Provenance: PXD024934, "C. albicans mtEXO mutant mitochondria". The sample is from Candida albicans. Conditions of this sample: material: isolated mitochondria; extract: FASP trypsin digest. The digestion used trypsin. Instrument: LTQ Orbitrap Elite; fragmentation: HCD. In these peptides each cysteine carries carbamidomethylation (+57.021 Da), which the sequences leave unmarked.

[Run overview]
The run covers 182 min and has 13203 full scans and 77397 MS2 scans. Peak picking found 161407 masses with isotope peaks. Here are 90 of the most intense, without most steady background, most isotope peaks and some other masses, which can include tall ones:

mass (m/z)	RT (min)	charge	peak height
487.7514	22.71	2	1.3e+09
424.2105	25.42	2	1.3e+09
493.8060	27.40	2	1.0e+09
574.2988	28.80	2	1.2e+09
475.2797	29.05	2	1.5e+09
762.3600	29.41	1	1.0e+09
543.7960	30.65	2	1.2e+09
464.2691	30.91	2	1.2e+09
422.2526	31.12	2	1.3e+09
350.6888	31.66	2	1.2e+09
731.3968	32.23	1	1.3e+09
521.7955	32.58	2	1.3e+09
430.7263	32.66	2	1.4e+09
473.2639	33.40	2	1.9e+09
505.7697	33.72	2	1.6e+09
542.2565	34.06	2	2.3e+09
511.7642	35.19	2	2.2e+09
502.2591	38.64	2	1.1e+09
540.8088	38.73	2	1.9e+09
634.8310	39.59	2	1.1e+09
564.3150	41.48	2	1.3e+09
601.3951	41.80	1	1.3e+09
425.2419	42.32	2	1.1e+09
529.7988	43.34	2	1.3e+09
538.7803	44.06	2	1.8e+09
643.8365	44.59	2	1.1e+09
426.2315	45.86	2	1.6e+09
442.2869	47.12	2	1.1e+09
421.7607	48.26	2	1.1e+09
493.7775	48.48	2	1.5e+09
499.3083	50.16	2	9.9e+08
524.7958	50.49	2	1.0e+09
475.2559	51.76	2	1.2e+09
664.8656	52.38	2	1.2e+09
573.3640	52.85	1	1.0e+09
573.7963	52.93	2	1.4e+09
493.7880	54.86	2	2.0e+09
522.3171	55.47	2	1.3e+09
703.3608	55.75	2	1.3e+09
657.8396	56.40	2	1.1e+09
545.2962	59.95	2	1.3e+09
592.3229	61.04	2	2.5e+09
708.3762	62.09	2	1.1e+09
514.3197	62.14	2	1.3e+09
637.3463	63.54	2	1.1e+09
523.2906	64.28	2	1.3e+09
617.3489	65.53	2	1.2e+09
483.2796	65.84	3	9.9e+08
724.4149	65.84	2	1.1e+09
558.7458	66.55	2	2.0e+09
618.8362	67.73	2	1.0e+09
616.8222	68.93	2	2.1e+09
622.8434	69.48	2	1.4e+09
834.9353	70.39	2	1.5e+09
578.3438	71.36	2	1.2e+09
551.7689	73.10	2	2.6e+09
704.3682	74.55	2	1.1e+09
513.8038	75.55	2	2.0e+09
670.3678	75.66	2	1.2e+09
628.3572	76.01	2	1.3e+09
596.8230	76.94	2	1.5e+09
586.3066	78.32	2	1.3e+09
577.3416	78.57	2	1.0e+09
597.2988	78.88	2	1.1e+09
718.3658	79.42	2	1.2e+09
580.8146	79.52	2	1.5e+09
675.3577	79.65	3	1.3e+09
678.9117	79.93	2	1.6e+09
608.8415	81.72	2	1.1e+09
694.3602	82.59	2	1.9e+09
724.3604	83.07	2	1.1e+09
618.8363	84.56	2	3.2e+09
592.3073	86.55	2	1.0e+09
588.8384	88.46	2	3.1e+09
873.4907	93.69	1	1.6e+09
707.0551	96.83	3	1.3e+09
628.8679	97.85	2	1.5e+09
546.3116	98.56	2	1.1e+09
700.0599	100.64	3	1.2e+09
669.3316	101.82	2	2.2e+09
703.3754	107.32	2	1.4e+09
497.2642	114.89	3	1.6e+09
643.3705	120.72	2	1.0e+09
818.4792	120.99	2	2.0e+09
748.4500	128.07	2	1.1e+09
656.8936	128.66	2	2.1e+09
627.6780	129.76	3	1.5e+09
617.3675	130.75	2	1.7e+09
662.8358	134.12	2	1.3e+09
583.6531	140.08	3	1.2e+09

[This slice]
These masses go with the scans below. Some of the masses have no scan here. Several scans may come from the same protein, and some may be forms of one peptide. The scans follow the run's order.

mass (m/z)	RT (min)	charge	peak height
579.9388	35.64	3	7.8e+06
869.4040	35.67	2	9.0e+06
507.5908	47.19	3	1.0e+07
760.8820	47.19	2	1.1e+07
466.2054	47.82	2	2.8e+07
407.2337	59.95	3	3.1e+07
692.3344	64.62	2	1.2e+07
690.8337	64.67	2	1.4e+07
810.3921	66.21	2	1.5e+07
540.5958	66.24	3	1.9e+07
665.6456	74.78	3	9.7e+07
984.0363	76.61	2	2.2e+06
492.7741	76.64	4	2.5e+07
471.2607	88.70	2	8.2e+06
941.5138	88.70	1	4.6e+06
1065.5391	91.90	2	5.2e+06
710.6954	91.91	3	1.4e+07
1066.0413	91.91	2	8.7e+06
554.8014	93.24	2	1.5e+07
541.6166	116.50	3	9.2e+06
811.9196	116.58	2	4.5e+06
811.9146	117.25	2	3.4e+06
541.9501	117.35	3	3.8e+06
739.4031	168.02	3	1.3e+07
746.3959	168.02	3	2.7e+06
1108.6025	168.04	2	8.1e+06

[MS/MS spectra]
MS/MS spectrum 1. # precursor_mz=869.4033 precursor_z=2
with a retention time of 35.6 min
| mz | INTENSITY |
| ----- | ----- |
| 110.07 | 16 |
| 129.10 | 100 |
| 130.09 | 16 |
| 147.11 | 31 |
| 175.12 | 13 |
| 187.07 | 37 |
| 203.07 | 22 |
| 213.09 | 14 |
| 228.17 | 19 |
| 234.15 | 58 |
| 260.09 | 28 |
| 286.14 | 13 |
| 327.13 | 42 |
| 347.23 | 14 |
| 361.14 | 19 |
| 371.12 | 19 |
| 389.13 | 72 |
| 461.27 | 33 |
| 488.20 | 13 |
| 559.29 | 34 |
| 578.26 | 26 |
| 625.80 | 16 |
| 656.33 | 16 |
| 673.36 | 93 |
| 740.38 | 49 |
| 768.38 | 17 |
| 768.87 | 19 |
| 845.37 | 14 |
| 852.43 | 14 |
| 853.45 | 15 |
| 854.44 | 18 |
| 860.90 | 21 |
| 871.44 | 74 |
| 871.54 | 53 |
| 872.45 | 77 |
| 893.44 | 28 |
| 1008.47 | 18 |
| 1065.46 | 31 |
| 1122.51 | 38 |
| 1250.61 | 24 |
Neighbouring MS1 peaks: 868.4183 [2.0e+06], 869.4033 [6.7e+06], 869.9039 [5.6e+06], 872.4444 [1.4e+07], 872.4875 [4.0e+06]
Candidate peptides:
* SDGEVKNDGYPDNLSK (confidence 0.99)
Fragment matches:
m/z 129.10: y1-H2O
m/z 130.09: y1-NH3
m/z 147.11: y1
m/z 187.07: int. GE
m/z 203.07: b2
m/z 213.09: int. PD
m/z 228.17: int. VK
m/z 234.15: y2
m/z 260.09: b3
m/z 286.14: int. GEV
m/z 327.13: int. PDN
m/z 347.23: y3
m/z 361.14: a4
m/z 371.12: b4-H2O
m/z 389.13: b4
m/z 461.27: y4
m/z 488.20: b5
m/z 625.80: y11^2+
m/z 656.33: y6-NH3
m/z 673.36: y6
m/z 768.38: y14^2+
m/z 768.87: y14^2+ M+1
m/z 845.37: b8
m/z 860.90: p-NH3^2+
m/z 893.44: y8
m/z 1008.47: y9
m/z 1065.46: b10
m/z 1122.51: y10
m/z 1250.61: y11

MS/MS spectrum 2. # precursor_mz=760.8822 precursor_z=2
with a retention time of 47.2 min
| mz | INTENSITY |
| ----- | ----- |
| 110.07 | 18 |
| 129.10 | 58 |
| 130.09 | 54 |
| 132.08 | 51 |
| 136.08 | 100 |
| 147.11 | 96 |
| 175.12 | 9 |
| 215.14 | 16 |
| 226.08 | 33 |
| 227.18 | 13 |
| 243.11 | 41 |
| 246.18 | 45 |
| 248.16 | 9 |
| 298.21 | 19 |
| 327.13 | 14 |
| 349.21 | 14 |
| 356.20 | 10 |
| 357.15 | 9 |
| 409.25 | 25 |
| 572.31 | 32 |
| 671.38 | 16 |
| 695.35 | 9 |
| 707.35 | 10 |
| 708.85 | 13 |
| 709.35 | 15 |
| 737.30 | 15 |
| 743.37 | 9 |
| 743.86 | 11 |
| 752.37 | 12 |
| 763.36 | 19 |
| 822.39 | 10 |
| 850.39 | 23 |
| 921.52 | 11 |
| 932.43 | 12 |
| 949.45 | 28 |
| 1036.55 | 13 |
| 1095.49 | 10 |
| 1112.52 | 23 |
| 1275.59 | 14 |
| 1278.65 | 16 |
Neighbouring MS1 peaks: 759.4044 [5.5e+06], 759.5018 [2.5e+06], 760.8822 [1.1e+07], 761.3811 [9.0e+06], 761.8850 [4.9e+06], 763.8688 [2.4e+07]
Candidate peptides:
* NQNQDHLVYYVK (confidence 0.99)
Fragment matches:
m/z 110.07: immonium H
m/z 129.10: y1-H2O
m/z 130.09: y1-NH3
m/z 136.08: immonium Y
m/z 147.11: y1
m/z 226.08: b2-NH3
m/z 243.11: b2
m/z 246.18: y2
m/z 327.13: int. YY
m/z 357.15: b3
m/z 409.25: y3
m/z 572.31: y4
m/z 671.38: y5
m/z 695.35: y11-NH3^2+
m/z 737.30: b6
m/z 752.37: p-NH3^2+
m/z 822.39: a7
m/z 850.39: b7
m/z 921.52: y7
m/z 932.43: b8-NH3
m/z 949.45: b8
m/z 1036.55: y8
m/z 1095.49: b9-NH3
m/z 1112.52: b9
m/z 1275.59: b10
m/z 1278.65: y10

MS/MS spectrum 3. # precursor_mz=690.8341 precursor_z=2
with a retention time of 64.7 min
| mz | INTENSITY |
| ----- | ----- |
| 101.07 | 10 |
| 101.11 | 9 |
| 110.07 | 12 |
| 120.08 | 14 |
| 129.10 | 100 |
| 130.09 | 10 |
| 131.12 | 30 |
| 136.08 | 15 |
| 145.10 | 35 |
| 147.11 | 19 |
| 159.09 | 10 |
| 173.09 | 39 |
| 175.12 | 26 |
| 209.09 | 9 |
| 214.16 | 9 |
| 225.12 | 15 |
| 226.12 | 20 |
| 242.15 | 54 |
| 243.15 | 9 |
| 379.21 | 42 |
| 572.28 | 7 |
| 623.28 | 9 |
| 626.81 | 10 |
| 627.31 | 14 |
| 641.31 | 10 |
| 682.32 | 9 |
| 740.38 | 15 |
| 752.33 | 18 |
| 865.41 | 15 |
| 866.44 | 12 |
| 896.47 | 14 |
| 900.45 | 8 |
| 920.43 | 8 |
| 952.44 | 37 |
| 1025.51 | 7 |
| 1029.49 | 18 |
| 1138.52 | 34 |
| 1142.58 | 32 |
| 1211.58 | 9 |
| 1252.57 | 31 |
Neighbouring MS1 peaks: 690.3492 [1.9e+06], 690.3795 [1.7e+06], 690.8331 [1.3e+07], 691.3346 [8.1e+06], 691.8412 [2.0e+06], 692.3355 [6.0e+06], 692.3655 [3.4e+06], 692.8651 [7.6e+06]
Candidate peptides:
* KNWSIEEDGFR (confidence 0.99)
Fragment matches:
m/z 101.11: a1
m/z 120.08: immonium F
m/z 159.09: immonium W
m/z 175.12: y1
m/z 226.12: b2-NH3
m/z 379.21: y3
m/z 623.28: y5
m/z 682.32: p-NH3^2+
m/z 740.38: b6-H2O
m/z 752.33: y6
m/z 865.41: y7
m/z 952.44: y8
m/z 1138.52: y9
m/z 1252.57: y10

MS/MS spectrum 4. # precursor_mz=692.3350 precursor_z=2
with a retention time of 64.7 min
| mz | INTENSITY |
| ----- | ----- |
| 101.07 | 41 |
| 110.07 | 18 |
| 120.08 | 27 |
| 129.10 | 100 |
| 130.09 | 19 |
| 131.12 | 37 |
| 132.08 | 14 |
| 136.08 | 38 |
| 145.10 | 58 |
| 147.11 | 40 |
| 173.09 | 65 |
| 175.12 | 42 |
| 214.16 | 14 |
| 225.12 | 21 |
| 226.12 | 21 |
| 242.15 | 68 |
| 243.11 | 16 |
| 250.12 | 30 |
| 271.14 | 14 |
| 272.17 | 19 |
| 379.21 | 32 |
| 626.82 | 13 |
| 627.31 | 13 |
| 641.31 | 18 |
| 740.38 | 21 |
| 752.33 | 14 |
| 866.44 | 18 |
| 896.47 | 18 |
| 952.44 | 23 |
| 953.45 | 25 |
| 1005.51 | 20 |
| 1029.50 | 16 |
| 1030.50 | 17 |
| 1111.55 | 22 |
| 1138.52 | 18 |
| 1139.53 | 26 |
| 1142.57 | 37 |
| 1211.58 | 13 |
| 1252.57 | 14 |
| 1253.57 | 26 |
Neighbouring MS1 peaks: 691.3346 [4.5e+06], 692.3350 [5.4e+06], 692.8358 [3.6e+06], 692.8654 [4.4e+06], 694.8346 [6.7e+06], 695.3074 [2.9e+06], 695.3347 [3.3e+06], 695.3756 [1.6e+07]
Candidate peptides:
* KNWSIEEDGFR at M+3 (confidence 0.90)
Fragment matches:
m/z 120.08: immonium F
m/z 175.12: y1
m/z 226.12: b2-NH3
m/z 379.21: y3
m/z 740.38: b6-H2O
m/z 752.33: y6
m/z 952.44: y8
m/z 953.45: y8 M+1
m/z 1138.52: y9
m/z 1139.53: y9 M+1
m/z 1252.57: y10
m/z 1253.57: y10 M+1

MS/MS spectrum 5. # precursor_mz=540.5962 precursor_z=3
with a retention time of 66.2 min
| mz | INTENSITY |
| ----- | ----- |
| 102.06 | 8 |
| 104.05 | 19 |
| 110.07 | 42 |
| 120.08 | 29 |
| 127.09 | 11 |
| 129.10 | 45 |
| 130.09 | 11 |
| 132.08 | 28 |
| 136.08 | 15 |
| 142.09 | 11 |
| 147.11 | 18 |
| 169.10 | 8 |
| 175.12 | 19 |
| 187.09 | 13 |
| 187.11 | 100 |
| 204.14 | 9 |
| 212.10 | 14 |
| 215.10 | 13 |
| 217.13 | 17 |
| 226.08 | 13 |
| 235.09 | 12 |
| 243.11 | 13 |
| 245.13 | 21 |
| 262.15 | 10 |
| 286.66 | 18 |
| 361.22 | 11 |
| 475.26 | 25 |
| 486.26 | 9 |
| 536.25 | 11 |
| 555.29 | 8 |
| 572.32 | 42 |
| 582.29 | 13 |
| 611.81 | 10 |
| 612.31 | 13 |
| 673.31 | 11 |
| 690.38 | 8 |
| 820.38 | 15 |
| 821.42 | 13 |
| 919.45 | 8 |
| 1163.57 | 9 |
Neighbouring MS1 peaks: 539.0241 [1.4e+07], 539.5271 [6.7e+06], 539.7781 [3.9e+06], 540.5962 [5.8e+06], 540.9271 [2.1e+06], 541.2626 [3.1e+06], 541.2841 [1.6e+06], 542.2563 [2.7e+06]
Candidate peptides:
* DVNQPFVFHCTAGK (confidence 0.99)
Fragment matches:
m/z 110.07: immonium H
m/z 120.08: immonium F
m/z 129.10: y1-H2O
m/z 130.09: y1-NH3
m/z 147.11: y1
m/z 187.11: a2
m/z 204.14: y2
m/z 215.10: b2
m/z 536.25: y5
m/z 582.29: y10^2+
m/z 673.31: y6
m/z 820.38: y7
m/z 919.45: y8
m/z 1163.57: y10
Probable second peptide in the scan: KLEDLSPSTHNMEVPNVSR [z=4] - y1 175.12, y2 262.15, y3 361.22, y4 475.26, b4 486.26, y5 572.32

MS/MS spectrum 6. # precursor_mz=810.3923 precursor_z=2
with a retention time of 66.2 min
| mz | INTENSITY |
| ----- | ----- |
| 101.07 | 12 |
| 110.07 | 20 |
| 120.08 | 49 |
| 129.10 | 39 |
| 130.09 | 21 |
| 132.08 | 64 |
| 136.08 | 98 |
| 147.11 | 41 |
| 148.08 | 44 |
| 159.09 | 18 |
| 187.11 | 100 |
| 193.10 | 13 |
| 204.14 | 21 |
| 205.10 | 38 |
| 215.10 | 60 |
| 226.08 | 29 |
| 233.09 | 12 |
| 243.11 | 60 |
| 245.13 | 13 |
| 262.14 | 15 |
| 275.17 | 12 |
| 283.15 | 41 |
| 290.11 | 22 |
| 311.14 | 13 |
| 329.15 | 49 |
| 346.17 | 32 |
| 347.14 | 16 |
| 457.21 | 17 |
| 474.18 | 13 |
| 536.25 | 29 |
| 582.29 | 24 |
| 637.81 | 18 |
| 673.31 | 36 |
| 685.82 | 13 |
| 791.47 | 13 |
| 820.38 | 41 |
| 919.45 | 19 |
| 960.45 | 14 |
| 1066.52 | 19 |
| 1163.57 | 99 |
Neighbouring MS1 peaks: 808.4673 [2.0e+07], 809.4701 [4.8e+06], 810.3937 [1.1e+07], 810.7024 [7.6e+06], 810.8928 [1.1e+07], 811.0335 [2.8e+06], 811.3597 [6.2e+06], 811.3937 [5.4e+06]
Same neutral mass as scan 5, in a different charge state and at about the same time. The peaks in common include that scan's y1, y2, y5, y6, y7, y8, y10 and y10^2+.
Candidate peptides:
* DVNQPFVFHCTAGK (confidence 0.99)
Fragment matches:
m/z 101.07: immonium Q
m/z 110.07: immonium H
m/z 120.08: immonium F
m/z 129.10: y1-H2O
m/z 130.09: y1-NH3
m/z 147.11: y1
m/z 187.11: a2
m/z 204.14: y2
m/z 215.10: b2
m/z 243.11: int. NQ
m/z 245.13: int. PF
m/z 275.17: y3
m/z 311.14: b3-H2O
m/z 329.15: b3
m/z 457.21: b4
m/z 536.25: y5
m/z 582.29: y10^2+
m/z 637.81: y11-NH3^2+
m/z 673.31: y6
m/z 820.38: y7
m/z 919.45: y8
m/z 1066.52: y9
m/z 1163.57: y10

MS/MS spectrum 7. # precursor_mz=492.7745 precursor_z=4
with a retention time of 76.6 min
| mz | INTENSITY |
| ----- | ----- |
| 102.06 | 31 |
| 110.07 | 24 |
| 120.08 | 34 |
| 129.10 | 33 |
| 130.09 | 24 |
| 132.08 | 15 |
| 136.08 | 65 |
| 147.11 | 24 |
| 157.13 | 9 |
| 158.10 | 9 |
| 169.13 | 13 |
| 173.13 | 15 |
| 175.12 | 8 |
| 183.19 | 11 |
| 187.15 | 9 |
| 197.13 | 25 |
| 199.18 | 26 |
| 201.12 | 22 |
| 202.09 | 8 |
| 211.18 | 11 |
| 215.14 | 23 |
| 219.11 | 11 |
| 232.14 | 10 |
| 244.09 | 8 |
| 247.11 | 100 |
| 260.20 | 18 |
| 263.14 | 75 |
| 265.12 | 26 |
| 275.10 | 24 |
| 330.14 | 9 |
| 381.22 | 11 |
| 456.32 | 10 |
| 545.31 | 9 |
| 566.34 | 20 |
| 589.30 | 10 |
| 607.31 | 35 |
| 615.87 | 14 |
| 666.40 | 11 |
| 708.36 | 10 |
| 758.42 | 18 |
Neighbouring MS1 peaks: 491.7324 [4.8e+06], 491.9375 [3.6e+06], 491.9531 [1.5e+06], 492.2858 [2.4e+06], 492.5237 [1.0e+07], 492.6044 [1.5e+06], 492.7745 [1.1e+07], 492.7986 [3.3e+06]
Candidate peptides:
* EYELTTVGLRPDHPVLK at M+1 (confidence 0.90)
Fragment matches:
m/z 102.06: a1
m/z 110.07: immonium H
m/z 129.10: y1-H2O
m/z 130.09: y1-NH3
m/z 136.08: immonium Y
m/z 147.11: y1
m/z 260.20: y2
m/z 265.12: a2
m/z 275.10: b2-H2O
m/z 456.32: y4
m/z 566.34: y10^2+
m/z 615.87: y11^2+
m/z 666.40: y12^2+

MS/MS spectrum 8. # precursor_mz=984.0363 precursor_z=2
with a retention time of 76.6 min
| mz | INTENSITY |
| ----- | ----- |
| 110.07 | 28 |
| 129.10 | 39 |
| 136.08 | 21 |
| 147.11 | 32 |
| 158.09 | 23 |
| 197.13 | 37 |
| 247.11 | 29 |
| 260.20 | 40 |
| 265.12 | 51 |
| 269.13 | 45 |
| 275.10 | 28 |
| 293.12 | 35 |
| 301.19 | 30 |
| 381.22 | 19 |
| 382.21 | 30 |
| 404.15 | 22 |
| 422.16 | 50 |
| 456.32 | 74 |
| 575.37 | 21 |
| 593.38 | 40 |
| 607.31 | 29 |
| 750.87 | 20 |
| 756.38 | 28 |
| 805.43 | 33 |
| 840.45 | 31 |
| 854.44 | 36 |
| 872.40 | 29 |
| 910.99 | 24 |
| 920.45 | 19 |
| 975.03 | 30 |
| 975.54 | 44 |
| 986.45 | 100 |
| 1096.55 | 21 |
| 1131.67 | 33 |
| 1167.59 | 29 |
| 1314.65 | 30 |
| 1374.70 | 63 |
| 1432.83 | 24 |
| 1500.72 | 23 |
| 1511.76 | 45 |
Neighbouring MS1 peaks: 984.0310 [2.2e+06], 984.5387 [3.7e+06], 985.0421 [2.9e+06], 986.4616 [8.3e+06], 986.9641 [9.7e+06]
Candidate peptides:
* EYELTTVGLRPDHPVLK (confidence 0.99)
Fragment matches:
m/z 110.07: immonium H
m/z 129.10: y1-H2O
m/z 136.08: immonium Y
m/z 147.11: y1
m/z 197.13: int. PV
m/z 260.20: y2
m/z 265.12: a2
m/z 275.10: b2-H2O
m/z 293.12: b2
m/z 404.15: b3-H2O
m/z 422.16: b3
m/z 456.32: y4
m/z 593.38: y5
m/z 756.38: b13^2+
m/z 854.44: b15^2+
m/z 910.99: b16^2+
m/z 975.03: p-H2O^2+
m/z 975.54: p-H2O^2+ M+1
m/z 1131.67: y10
m/z 1374.70: b12
m/z 1432.83: y13
m/z 1511.76: b13

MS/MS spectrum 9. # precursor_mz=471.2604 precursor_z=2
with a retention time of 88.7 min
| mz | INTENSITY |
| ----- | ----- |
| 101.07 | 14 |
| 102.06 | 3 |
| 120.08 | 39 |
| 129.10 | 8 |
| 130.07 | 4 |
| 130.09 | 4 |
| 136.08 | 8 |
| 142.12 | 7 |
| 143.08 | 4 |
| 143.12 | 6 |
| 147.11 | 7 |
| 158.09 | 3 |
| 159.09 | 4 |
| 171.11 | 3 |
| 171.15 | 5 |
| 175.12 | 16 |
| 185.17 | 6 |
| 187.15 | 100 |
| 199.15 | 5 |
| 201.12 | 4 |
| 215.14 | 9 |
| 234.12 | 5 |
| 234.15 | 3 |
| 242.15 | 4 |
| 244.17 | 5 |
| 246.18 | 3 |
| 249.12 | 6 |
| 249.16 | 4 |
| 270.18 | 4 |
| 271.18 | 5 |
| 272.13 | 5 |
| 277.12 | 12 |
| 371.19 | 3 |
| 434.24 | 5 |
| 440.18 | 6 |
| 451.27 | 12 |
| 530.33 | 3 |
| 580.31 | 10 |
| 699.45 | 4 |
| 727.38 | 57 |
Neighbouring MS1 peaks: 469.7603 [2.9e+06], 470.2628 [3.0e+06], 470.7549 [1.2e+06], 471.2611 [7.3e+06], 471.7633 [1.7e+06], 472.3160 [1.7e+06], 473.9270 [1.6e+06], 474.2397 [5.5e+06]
Candidate peptides:
* TIFEYIR (confidence 0.98)
Fragment matches:
m/z 102.06: immonium E
m/z 120.08: immonium F
m/z 136.08: immonium Y
m/z 158.09: y1-NH3
m/z 175.12: y1
m/z 187.15: a2
m/z 215.14: b2
m/z 249.12: int. FE-CO
m/z 271.18: y2-NH3
m/z 277.12: int. FE
m/z 434.24: y3-NH3
m/z 440.18: int. FEY
m/z 451.27: y3
m/z 580.31: y4
m/z 727.38: y5

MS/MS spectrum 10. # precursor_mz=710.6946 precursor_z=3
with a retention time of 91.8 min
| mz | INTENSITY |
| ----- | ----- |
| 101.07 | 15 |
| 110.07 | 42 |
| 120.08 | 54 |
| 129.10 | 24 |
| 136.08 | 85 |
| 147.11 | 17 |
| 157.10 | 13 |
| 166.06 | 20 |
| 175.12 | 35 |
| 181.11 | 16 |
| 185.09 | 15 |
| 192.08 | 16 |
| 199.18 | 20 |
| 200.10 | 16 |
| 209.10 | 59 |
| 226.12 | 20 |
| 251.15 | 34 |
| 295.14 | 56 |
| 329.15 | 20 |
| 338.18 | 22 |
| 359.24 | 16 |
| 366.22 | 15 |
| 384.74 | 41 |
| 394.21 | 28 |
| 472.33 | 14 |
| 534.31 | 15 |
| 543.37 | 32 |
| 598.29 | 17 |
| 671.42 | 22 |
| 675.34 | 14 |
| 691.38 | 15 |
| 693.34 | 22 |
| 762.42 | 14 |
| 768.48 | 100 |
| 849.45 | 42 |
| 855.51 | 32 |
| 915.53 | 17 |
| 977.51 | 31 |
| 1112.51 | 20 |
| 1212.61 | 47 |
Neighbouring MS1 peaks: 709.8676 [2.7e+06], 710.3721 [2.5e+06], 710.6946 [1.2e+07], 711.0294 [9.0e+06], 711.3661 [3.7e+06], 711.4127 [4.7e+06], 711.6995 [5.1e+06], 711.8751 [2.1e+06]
Candidate peptides:
* IHSPVFSNDDYSPQAIAIR (confidence 0.99)
Fragment matches:
m/z 101.07: immonium Q
m/z 110.07: immonium H
m/z 120.08: immonium F
m/z 136.08: immonium Y
m/z 157.10: int. SP-CO
m/z 175.12: y1
m/z 185.09: int. SP
m/z 226.12: int. PQ
m/z 251.15: b2
m/z 338.18: b3
m/z 359.24: y3
m/z 384.74: y7^2+
m/z 472.33: y4
m/z 534.31: b5
m/z 543.37: y5
m/z 671.42: y6
m/z 768.48: y7
m/z 855.51: y8
m/z 1112.51: b10
Probable second peptide in the scan: AGAELQSATSAAVSR [z=2] - b3 200.10, b4 329.15, y7 691.38, y8 762.42, y9 849.45, y10 977.51

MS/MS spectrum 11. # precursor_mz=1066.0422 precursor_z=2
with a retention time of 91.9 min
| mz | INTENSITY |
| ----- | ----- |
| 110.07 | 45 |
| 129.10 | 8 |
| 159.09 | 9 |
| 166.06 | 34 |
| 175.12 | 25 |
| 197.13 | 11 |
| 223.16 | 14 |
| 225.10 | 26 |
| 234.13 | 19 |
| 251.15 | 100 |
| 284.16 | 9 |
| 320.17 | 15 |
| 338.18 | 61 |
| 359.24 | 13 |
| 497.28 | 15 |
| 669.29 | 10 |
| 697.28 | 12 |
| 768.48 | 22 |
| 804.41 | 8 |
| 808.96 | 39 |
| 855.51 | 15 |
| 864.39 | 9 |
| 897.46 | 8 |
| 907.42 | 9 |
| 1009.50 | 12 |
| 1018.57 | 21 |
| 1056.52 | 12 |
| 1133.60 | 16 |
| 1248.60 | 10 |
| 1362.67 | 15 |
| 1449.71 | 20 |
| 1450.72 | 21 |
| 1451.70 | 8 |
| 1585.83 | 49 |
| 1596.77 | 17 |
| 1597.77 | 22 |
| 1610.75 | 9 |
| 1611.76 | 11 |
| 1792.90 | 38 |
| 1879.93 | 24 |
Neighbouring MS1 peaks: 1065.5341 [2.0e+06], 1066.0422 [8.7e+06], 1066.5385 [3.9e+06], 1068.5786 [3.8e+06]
Candidate peptides:
* IHSPVFSNDDYSPQAIAIR at M+1 (confidence 0.99)
Fragment matches:
m/z 110.07: immonium H
m/z 175.12: y1
m/z 197.13: int. PV
m/z 223.16: a2
m/z 225.10: int. HS
m/z 251.15: b2
m/z 284.16: int. SPV
m/z 320.17: b3-H2O
m/z 338.18: b3
m/z 359.24: y3
m/z 768.48: y7
m/z 855.51: y8
m/z 1018.57: y9
m/z 1056.52: p-H2O^2+
m/z 1133.60: y10
m/z 1362.67: y12
m/z 1449.71: y13
m/z 1450.72: y13 M+1
m/z 1596.77: y14
m/z 1597.77: y14 M+1
m/z 1792.90: y16
m/z 1879.93: y17

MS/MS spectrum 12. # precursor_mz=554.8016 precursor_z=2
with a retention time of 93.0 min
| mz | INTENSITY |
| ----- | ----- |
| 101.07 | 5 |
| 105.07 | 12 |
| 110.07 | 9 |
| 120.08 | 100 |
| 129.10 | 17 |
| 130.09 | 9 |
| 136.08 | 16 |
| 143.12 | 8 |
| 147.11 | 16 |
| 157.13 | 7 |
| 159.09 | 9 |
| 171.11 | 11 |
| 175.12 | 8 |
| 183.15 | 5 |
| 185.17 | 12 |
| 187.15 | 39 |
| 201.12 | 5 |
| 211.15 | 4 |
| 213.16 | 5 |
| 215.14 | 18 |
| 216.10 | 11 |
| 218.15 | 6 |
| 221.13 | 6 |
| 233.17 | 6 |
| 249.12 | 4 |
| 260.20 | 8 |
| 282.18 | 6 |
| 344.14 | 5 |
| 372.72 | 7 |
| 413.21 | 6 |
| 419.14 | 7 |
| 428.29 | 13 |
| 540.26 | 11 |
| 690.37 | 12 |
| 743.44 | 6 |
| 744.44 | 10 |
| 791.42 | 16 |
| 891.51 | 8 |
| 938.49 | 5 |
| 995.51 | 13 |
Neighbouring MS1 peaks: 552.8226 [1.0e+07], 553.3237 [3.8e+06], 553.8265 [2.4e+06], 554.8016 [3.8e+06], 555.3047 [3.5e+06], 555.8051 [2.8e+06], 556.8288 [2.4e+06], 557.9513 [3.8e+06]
Candidate peptides:
* LGFTSDDILK (confidence 0.99)
Fragment matches:
m/z 120.08: immonium F
m/z 129.10: y1-H2O
m/z 130.09: y1-NH3
m/z 143.12: a2
m/z 147.11: y1
m/z 171.11: b2
m/z 221.13: int. FT-CO
m/z 249.12: int. FT
m/z 260.20: y2
m/z 419.14: int. TSDD
m/z 690.37: y6
m/z 791.42: y7
m/z 938.49: y8
m/z 995.51: y9

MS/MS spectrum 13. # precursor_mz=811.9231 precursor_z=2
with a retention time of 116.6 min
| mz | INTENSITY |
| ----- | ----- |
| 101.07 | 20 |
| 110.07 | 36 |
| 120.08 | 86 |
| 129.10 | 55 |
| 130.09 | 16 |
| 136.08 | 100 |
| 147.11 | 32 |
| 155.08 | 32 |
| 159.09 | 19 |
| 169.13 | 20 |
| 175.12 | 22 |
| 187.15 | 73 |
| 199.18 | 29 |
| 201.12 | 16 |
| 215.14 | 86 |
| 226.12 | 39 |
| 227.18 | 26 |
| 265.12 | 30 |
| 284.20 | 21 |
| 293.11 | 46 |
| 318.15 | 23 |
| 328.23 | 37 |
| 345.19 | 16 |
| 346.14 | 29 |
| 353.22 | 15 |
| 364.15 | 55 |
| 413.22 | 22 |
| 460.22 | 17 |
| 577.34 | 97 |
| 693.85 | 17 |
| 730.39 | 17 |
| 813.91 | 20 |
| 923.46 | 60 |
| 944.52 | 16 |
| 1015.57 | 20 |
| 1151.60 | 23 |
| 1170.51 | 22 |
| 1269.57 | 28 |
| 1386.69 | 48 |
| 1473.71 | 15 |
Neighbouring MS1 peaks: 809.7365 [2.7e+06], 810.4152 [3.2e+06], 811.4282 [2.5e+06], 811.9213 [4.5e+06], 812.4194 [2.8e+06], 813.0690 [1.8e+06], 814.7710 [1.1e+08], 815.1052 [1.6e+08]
Candidate peptides:
* YEAMLATIGLFHEK (confidence 0.99)
Fragment matches:
m/z 110.07: immonium H
m/z 120.08: immonium F
m/z 129.10: y1-H2O
m/z 130.09: y1-NH3
m/z 136.08: immonium Y
m/z 147.11: y1
m/z 265.12: a2
m/z 284.20: int. IGL
m/z 293.11: b2
m/z 346.14: b3-H2O
m/z 364.15: b3
m/z 413.22: y3
m/z 730.39: y6
m/z 944.52: y8
m/z 1015.57: y9

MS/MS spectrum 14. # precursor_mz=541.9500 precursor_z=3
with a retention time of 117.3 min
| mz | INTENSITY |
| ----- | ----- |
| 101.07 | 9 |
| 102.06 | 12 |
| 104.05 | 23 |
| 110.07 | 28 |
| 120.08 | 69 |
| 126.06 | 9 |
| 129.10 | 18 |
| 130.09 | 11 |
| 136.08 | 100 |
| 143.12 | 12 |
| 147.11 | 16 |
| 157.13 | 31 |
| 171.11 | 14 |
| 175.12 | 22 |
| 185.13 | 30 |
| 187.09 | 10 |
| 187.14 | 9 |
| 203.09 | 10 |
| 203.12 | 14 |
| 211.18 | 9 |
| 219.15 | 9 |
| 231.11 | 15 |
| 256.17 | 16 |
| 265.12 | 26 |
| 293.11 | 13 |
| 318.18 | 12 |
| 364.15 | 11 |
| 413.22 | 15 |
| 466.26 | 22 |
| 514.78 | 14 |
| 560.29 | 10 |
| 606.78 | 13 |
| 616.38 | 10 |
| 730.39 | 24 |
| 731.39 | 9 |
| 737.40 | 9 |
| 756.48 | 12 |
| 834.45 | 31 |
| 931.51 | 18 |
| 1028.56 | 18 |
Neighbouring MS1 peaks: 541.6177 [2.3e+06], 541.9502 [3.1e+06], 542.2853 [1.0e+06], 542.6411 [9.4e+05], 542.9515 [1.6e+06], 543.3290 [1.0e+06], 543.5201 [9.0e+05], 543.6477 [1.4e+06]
Candidate peptides:
* YEAMLATIGLFHEK at M+1 (confidence 0.90)
Fragment matches:
m/z 102.06: immonium E
m/z 104.05: immonium M
m/z 110.07: immonium H
m/z 120.08: immonium F
m/z 129.10: y1-H2O
m/z 130.09: y1-NH3
m/z 136.08: immonium Y
m/z 143.12: int. IG-CO
m/z 147.11: y1
m/z 157.13: int. LA-CO
m/z 171.11: int. IG
m/z 185.13: int. LA
m/z 203.09: int. AM
m/z 265.12: a2
m/z 293.11: b2
m/z 318.18: int. GLF
m/z 364.15: b3
m/z 413.22: y3
m/z 560.29: y4
m/z 730.39: y6

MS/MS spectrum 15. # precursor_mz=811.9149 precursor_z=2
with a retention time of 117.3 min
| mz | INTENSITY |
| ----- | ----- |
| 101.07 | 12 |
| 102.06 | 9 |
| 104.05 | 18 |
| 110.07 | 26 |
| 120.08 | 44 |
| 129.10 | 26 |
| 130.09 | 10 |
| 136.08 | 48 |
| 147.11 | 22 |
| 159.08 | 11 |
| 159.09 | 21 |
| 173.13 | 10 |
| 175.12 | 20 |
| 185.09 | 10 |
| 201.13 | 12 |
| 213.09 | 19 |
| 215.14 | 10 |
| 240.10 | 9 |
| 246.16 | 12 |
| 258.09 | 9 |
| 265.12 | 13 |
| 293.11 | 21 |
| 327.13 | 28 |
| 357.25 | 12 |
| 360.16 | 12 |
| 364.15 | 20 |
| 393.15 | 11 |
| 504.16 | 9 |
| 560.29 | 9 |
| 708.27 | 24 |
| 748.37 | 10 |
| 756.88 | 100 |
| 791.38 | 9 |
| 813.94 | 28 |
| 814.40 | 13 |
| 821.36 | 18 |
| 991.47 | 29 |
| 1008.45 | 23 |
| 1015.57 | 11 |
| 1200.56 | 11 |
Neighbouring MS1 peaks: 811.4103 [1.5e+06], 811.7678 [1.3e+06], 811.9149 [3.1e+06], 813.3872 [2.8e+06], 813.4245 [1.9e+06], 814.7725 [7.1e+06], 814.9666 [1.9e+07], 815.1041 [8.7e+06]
Same precursor as scan 13. Shared peaks include scan 13's b2, b3, y1 and y9.
Candidate peptides:
* YEAMLATIGLFHEK (confidence 0.90)
Fragment matches:
m/z 102.06: immonium E
m/z 104.05: immonium M
m/z 110.07: immonium H
m/z 120.08: immonium F
m/z 129.10: y1-H2O
m/z 130.09: y1-NH3
m/z 136.08: immonium Y
m/z 147.11: y1
m/z 265.12: a2
m/z 293.11: b2
m/z 364.15: b3
m/z 560.29: y4
m/z 1015.57: y9

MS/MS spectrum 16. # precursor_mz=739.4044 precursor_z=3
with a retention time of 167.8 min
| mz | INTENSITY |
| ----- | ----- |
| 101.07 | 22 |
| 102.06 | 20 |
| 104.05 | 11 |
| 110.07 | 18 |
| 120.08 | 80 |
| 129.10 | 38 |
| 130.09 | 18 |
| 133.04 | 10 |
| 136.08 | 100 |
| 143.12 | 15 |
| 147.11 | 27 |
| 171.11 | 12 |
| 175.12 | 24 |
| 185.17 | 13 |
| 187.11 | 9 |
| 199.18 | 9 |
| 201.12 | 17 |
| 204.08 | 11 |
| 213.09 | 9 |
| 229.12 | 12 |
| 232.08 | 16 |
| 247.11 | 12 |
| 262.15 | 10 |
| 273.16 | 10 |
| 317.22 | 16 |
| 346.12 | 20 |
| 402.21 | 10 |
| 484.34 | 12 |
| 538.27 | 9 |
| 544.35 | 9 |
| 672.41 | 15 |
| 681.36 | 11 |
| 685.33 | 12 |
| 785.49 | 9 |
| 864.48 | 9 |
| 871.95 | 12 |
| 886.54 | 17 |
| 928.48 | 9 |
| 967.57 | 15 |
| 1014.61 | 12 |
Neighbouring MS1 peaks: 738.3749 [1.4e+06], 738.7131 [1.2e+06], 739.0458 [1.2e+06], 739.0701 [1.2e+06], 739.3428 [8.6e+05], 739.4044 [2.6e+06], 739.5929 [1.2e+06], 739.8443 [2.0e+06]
Candidate peptides:
* CANIAGLTETGLQTLQNLGIK at M+1 (confidence 0.90)
Fragment matches:
m/z 101.07: immonium Q
m/z 102.06: immonium E
m/z 129.10: y1-H2O
m/z 130.09: y1-NH3
m/z 133.04: a1
m/z 147.11: y1
m/z 204.08: a2
m/z 232.08: b2
m/z 317.22: y3
m/z 346.12: b3
m/z 544.35: y5
m/z 672.41: y6
m/z 785.49: y7
m/z 886.54: y8

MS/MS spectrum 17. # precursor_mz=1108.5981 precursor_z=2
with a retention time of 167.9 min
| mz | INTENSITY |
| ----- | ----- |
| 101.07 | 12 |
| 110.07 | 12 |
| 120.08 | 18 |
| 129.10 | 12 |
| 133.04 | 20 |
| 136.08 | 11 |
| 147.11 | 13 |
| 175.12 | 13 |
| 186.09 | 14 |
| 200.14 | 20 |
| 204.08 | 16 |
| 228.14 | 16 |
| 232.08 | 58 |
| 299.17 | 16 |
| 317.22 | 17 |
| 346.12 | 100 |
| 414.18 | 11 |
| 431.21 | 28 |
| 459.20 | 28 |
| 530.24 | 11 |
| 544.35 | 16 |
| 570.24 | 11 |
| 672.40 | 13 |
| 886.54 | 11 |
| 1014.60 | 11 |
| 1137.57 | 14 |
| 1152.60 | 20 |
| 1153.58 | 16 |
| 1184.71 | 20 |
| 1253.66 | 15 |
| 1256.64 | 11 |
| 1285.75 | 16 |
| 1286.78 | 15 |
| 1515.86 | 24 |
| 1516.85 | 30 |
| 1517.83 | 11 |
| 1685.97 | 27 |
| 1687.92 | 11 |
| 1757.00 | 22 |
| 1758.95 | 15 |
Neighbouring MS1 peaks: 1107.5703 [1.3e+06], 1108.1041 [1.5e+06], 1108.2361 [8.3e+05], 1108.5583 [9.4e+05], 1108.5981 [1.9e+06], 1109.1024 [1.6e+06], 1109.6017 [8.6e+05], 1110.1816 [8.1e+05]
Candidate peptides:
* CANIAGLTETGLQTLQNLGIK at M+1 (confidence 0.99)
Fragment matches:
m/z 101.07: immonium Q
m/z 129.10: y1-H2O
m/z 133.04: a1
m/z 147.11: y1
m/z 186.09: int. AN
m/z 200.14: int. NI-CO
m/z 204.08: a2
m/z 228.14: int. NI
m/z 232.08: b2
m/z 299.17: int. ANI
m/z 317.22: y3
m/z 346.12: b3
m/z 431.21: a4
m/z 459.20: b4
m/z 530.24: b5
m/z 544.35: y5
m/z 570.24: b6-NH3
m/z 672.40: y6
m/z 886.54: y8
m/z 1014.60: y9
m/z 1184.71: y11
m/z 1285.75: y12
m/z 1515.86: y14
m/z 1516.85: y14 M+1
m/z 1685.97: y16
m/z 1757.00: y17

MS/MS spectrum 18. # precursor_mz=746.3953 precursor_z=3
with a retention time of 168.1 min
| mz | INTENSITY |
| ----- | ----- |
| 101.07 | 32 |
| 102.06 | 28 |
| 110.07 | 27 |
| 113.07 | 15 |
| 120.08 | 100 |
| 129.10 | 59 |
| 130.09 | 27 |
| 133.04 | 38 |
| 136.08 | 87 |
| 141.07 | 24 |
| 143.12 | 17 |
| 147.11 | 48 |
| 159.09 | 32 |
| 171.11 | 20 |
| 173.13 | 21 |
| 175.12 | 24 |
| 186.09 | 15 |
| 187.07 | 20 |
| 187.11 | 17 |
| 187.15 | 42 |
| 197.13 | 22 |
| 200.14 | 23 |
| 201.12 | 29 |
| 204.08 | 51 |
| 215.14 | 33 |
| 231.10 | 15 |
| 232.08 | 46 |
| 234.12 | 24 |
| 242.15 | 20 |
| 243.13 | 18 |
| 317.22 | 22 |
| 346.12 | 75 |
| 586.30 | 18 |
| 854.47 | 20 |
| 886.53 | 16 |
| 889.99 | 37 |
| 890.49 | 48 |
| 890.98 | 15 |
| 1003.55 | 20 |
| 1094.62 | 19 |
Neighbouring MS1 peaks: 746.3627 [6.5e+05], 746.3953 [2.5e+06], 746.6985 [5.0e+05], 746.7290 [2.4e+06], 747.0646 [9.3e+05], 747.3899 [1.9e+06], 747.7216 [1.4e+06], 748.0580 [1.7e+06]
Candidate peptides:
* CANIAGLTETGLQTLQNLGIK, carrying a sodium ion in place of a proton (+21.982 Da) at an undetermined site (confidence 0.40)
Fragment matches:
m/z 101.07: immonium Q
m/z 129.10: y1-H2O
m/z 130.09: y1-NH3
m/z 133.04: a1
m/z 147.11: y1
m/z 204.08: a2
m/z 232.08: b2
m/z 242.15: int. IAG
m/z 317.22: y3
m/z 346.12: b3
m/z 854.47: y16^2+
m/z 889.99: y17^2+
m/z 890.49: y17^2+ M+1
m/z 1003.55: y19^2+

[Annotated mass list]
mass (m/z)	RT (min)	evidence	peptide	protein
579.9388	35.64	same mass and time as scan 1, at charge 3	SDGEVKNDGYPDNLSK	Tyrosine specific protein phosphatases domain-containing protein (A0A1D8PN11)
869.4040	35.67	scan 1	SDGEVKNDGYPDNLSK	Tyrosine specific protein phosphatases domain-containing protein (A0A1D8PN11)
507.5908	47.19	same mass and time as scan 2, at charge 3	NQNQDHLVYYVK	Tyrosine specific protein phosphatases domain-containing protein (A0A1D8PN11)
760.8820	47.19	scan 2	NQNQDHLVYYVK	Tyrosine specific protein phosphatases domain-containing protein (A0A1D8PN11)
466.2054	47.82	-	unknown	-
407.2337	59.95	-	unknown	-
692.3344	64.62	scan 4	KNWSIEEDGFR at M+3	Tyrosine specific protein phosphatases domain-containing protein (A0A1D8PN11)
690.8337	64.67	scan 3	KNWSIEEDGFR	Tyrosine specific protein phosphatases domain-containing protein (A0A1D8PN11)
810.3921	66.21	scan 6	DVNQPFVFHCTAGK	Tyrosine specific protein phosphatases domain-containing protein (A0A1D8PN11)
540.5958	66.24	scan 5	DVNQPFVFHCTAGK	Tyrosine specific protein phosphatases domain-containing protein (A0A1D8PN11)
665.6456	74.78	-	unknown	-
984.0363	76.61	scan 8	EYELTTVGLRPDHPVLK	Tyrosine specific protein phosphatases domain-containing protein (A0A1D8PN11)
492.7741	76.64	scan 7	EYELTTVGLRPDHPVLK at M+1	Tyrosine specific protein phosphatases domain-containing protein (A0A1D8PN11)
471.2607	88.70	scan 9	TIFEYIR	Tyrosine specific protein phosphatases domain-containing protein (A0A1D8PN11)
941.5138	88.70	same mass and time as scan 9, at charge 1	TIFEYIR	Tyrosine specific protein phosphatases domain-containing protein (A0A1D8PN11)
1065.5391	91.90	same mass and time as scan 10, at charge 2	IHSPVFSNDDYSPQAIAIR	Tyrosine specific protein phosphatases domain-containing protein (A0A1D8PN11)
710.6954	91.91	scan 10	IHSPVFSNDDYSPQAIAIR	Tyrosine specific protein phosphatases domain-containing protein (A0A1D8PN11)
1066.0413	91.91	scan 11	IHSPVFSNDDYSPQAIAIR at M+1	Tyrosine specific protein phosphatases domain-containing protein (A0A1D8PN11)
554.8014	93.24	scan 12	LGFTSDDILK	Tyrosine specific protein phosphatases domain-containing protein (A0A1D8PN11)
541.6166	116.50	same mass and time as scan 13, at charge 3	YEAMLATIGLFHEK	Tyrosine specific protein phosphatases domain-containing protein (A0A1D8PN11)
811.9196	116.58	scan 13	YEAMLATIGLFHEK	Tyrosine specific protein phosphatases domain-containing protein (A0A1D8PN11)
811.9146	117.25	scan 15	YEAMLATIGLFHEK	Tyrosine specific protein phosphatases domain-containing protein (A0A1D8PN11)
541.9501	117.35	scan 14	YEAMLATIGLFHEK at M+1	Tyrosine specific protein phosphatases domain-containing protein (A0A1D8PN11)
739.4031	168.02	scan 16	CANIAGLTETGLQTLQNLGIK at M+1	Tyrosine specific protein phosphatases domain-containing protein (A0A1D8PN11)
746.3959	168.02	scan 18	CANIAGLTETGLQTLQNLGIK plus a sodium ion in place of a proton (+21.982 Da), site not determined (only a guess)	Tyrosine specific protein phosphatases domain-containing protein (A0A1D8PN11), if the peptide is right
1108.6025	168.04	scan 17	CANIAGLTETGLQTLQNLGIK at M+1	Tyrosine specific protein phosphatases domain-containing protein (A0A1D8PN11)

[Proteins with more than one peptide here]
- Scans 1, 2, 3, 4, 5, 6, 7, 8, 9, 10, 11, 12, 13, 14, 15, 16 and 17: 10 peptides of Tyrosine specific protein phosphatases domain-containing protein (CAALFM_C500750CA, A0A1D8PN11). These scans cover residues 373-384, 391-411, 418-433, 439-457, 485-505, 529-545, 576-586, 593-606 and 618-627 of its 660 residues. Scan 18 may belong here too.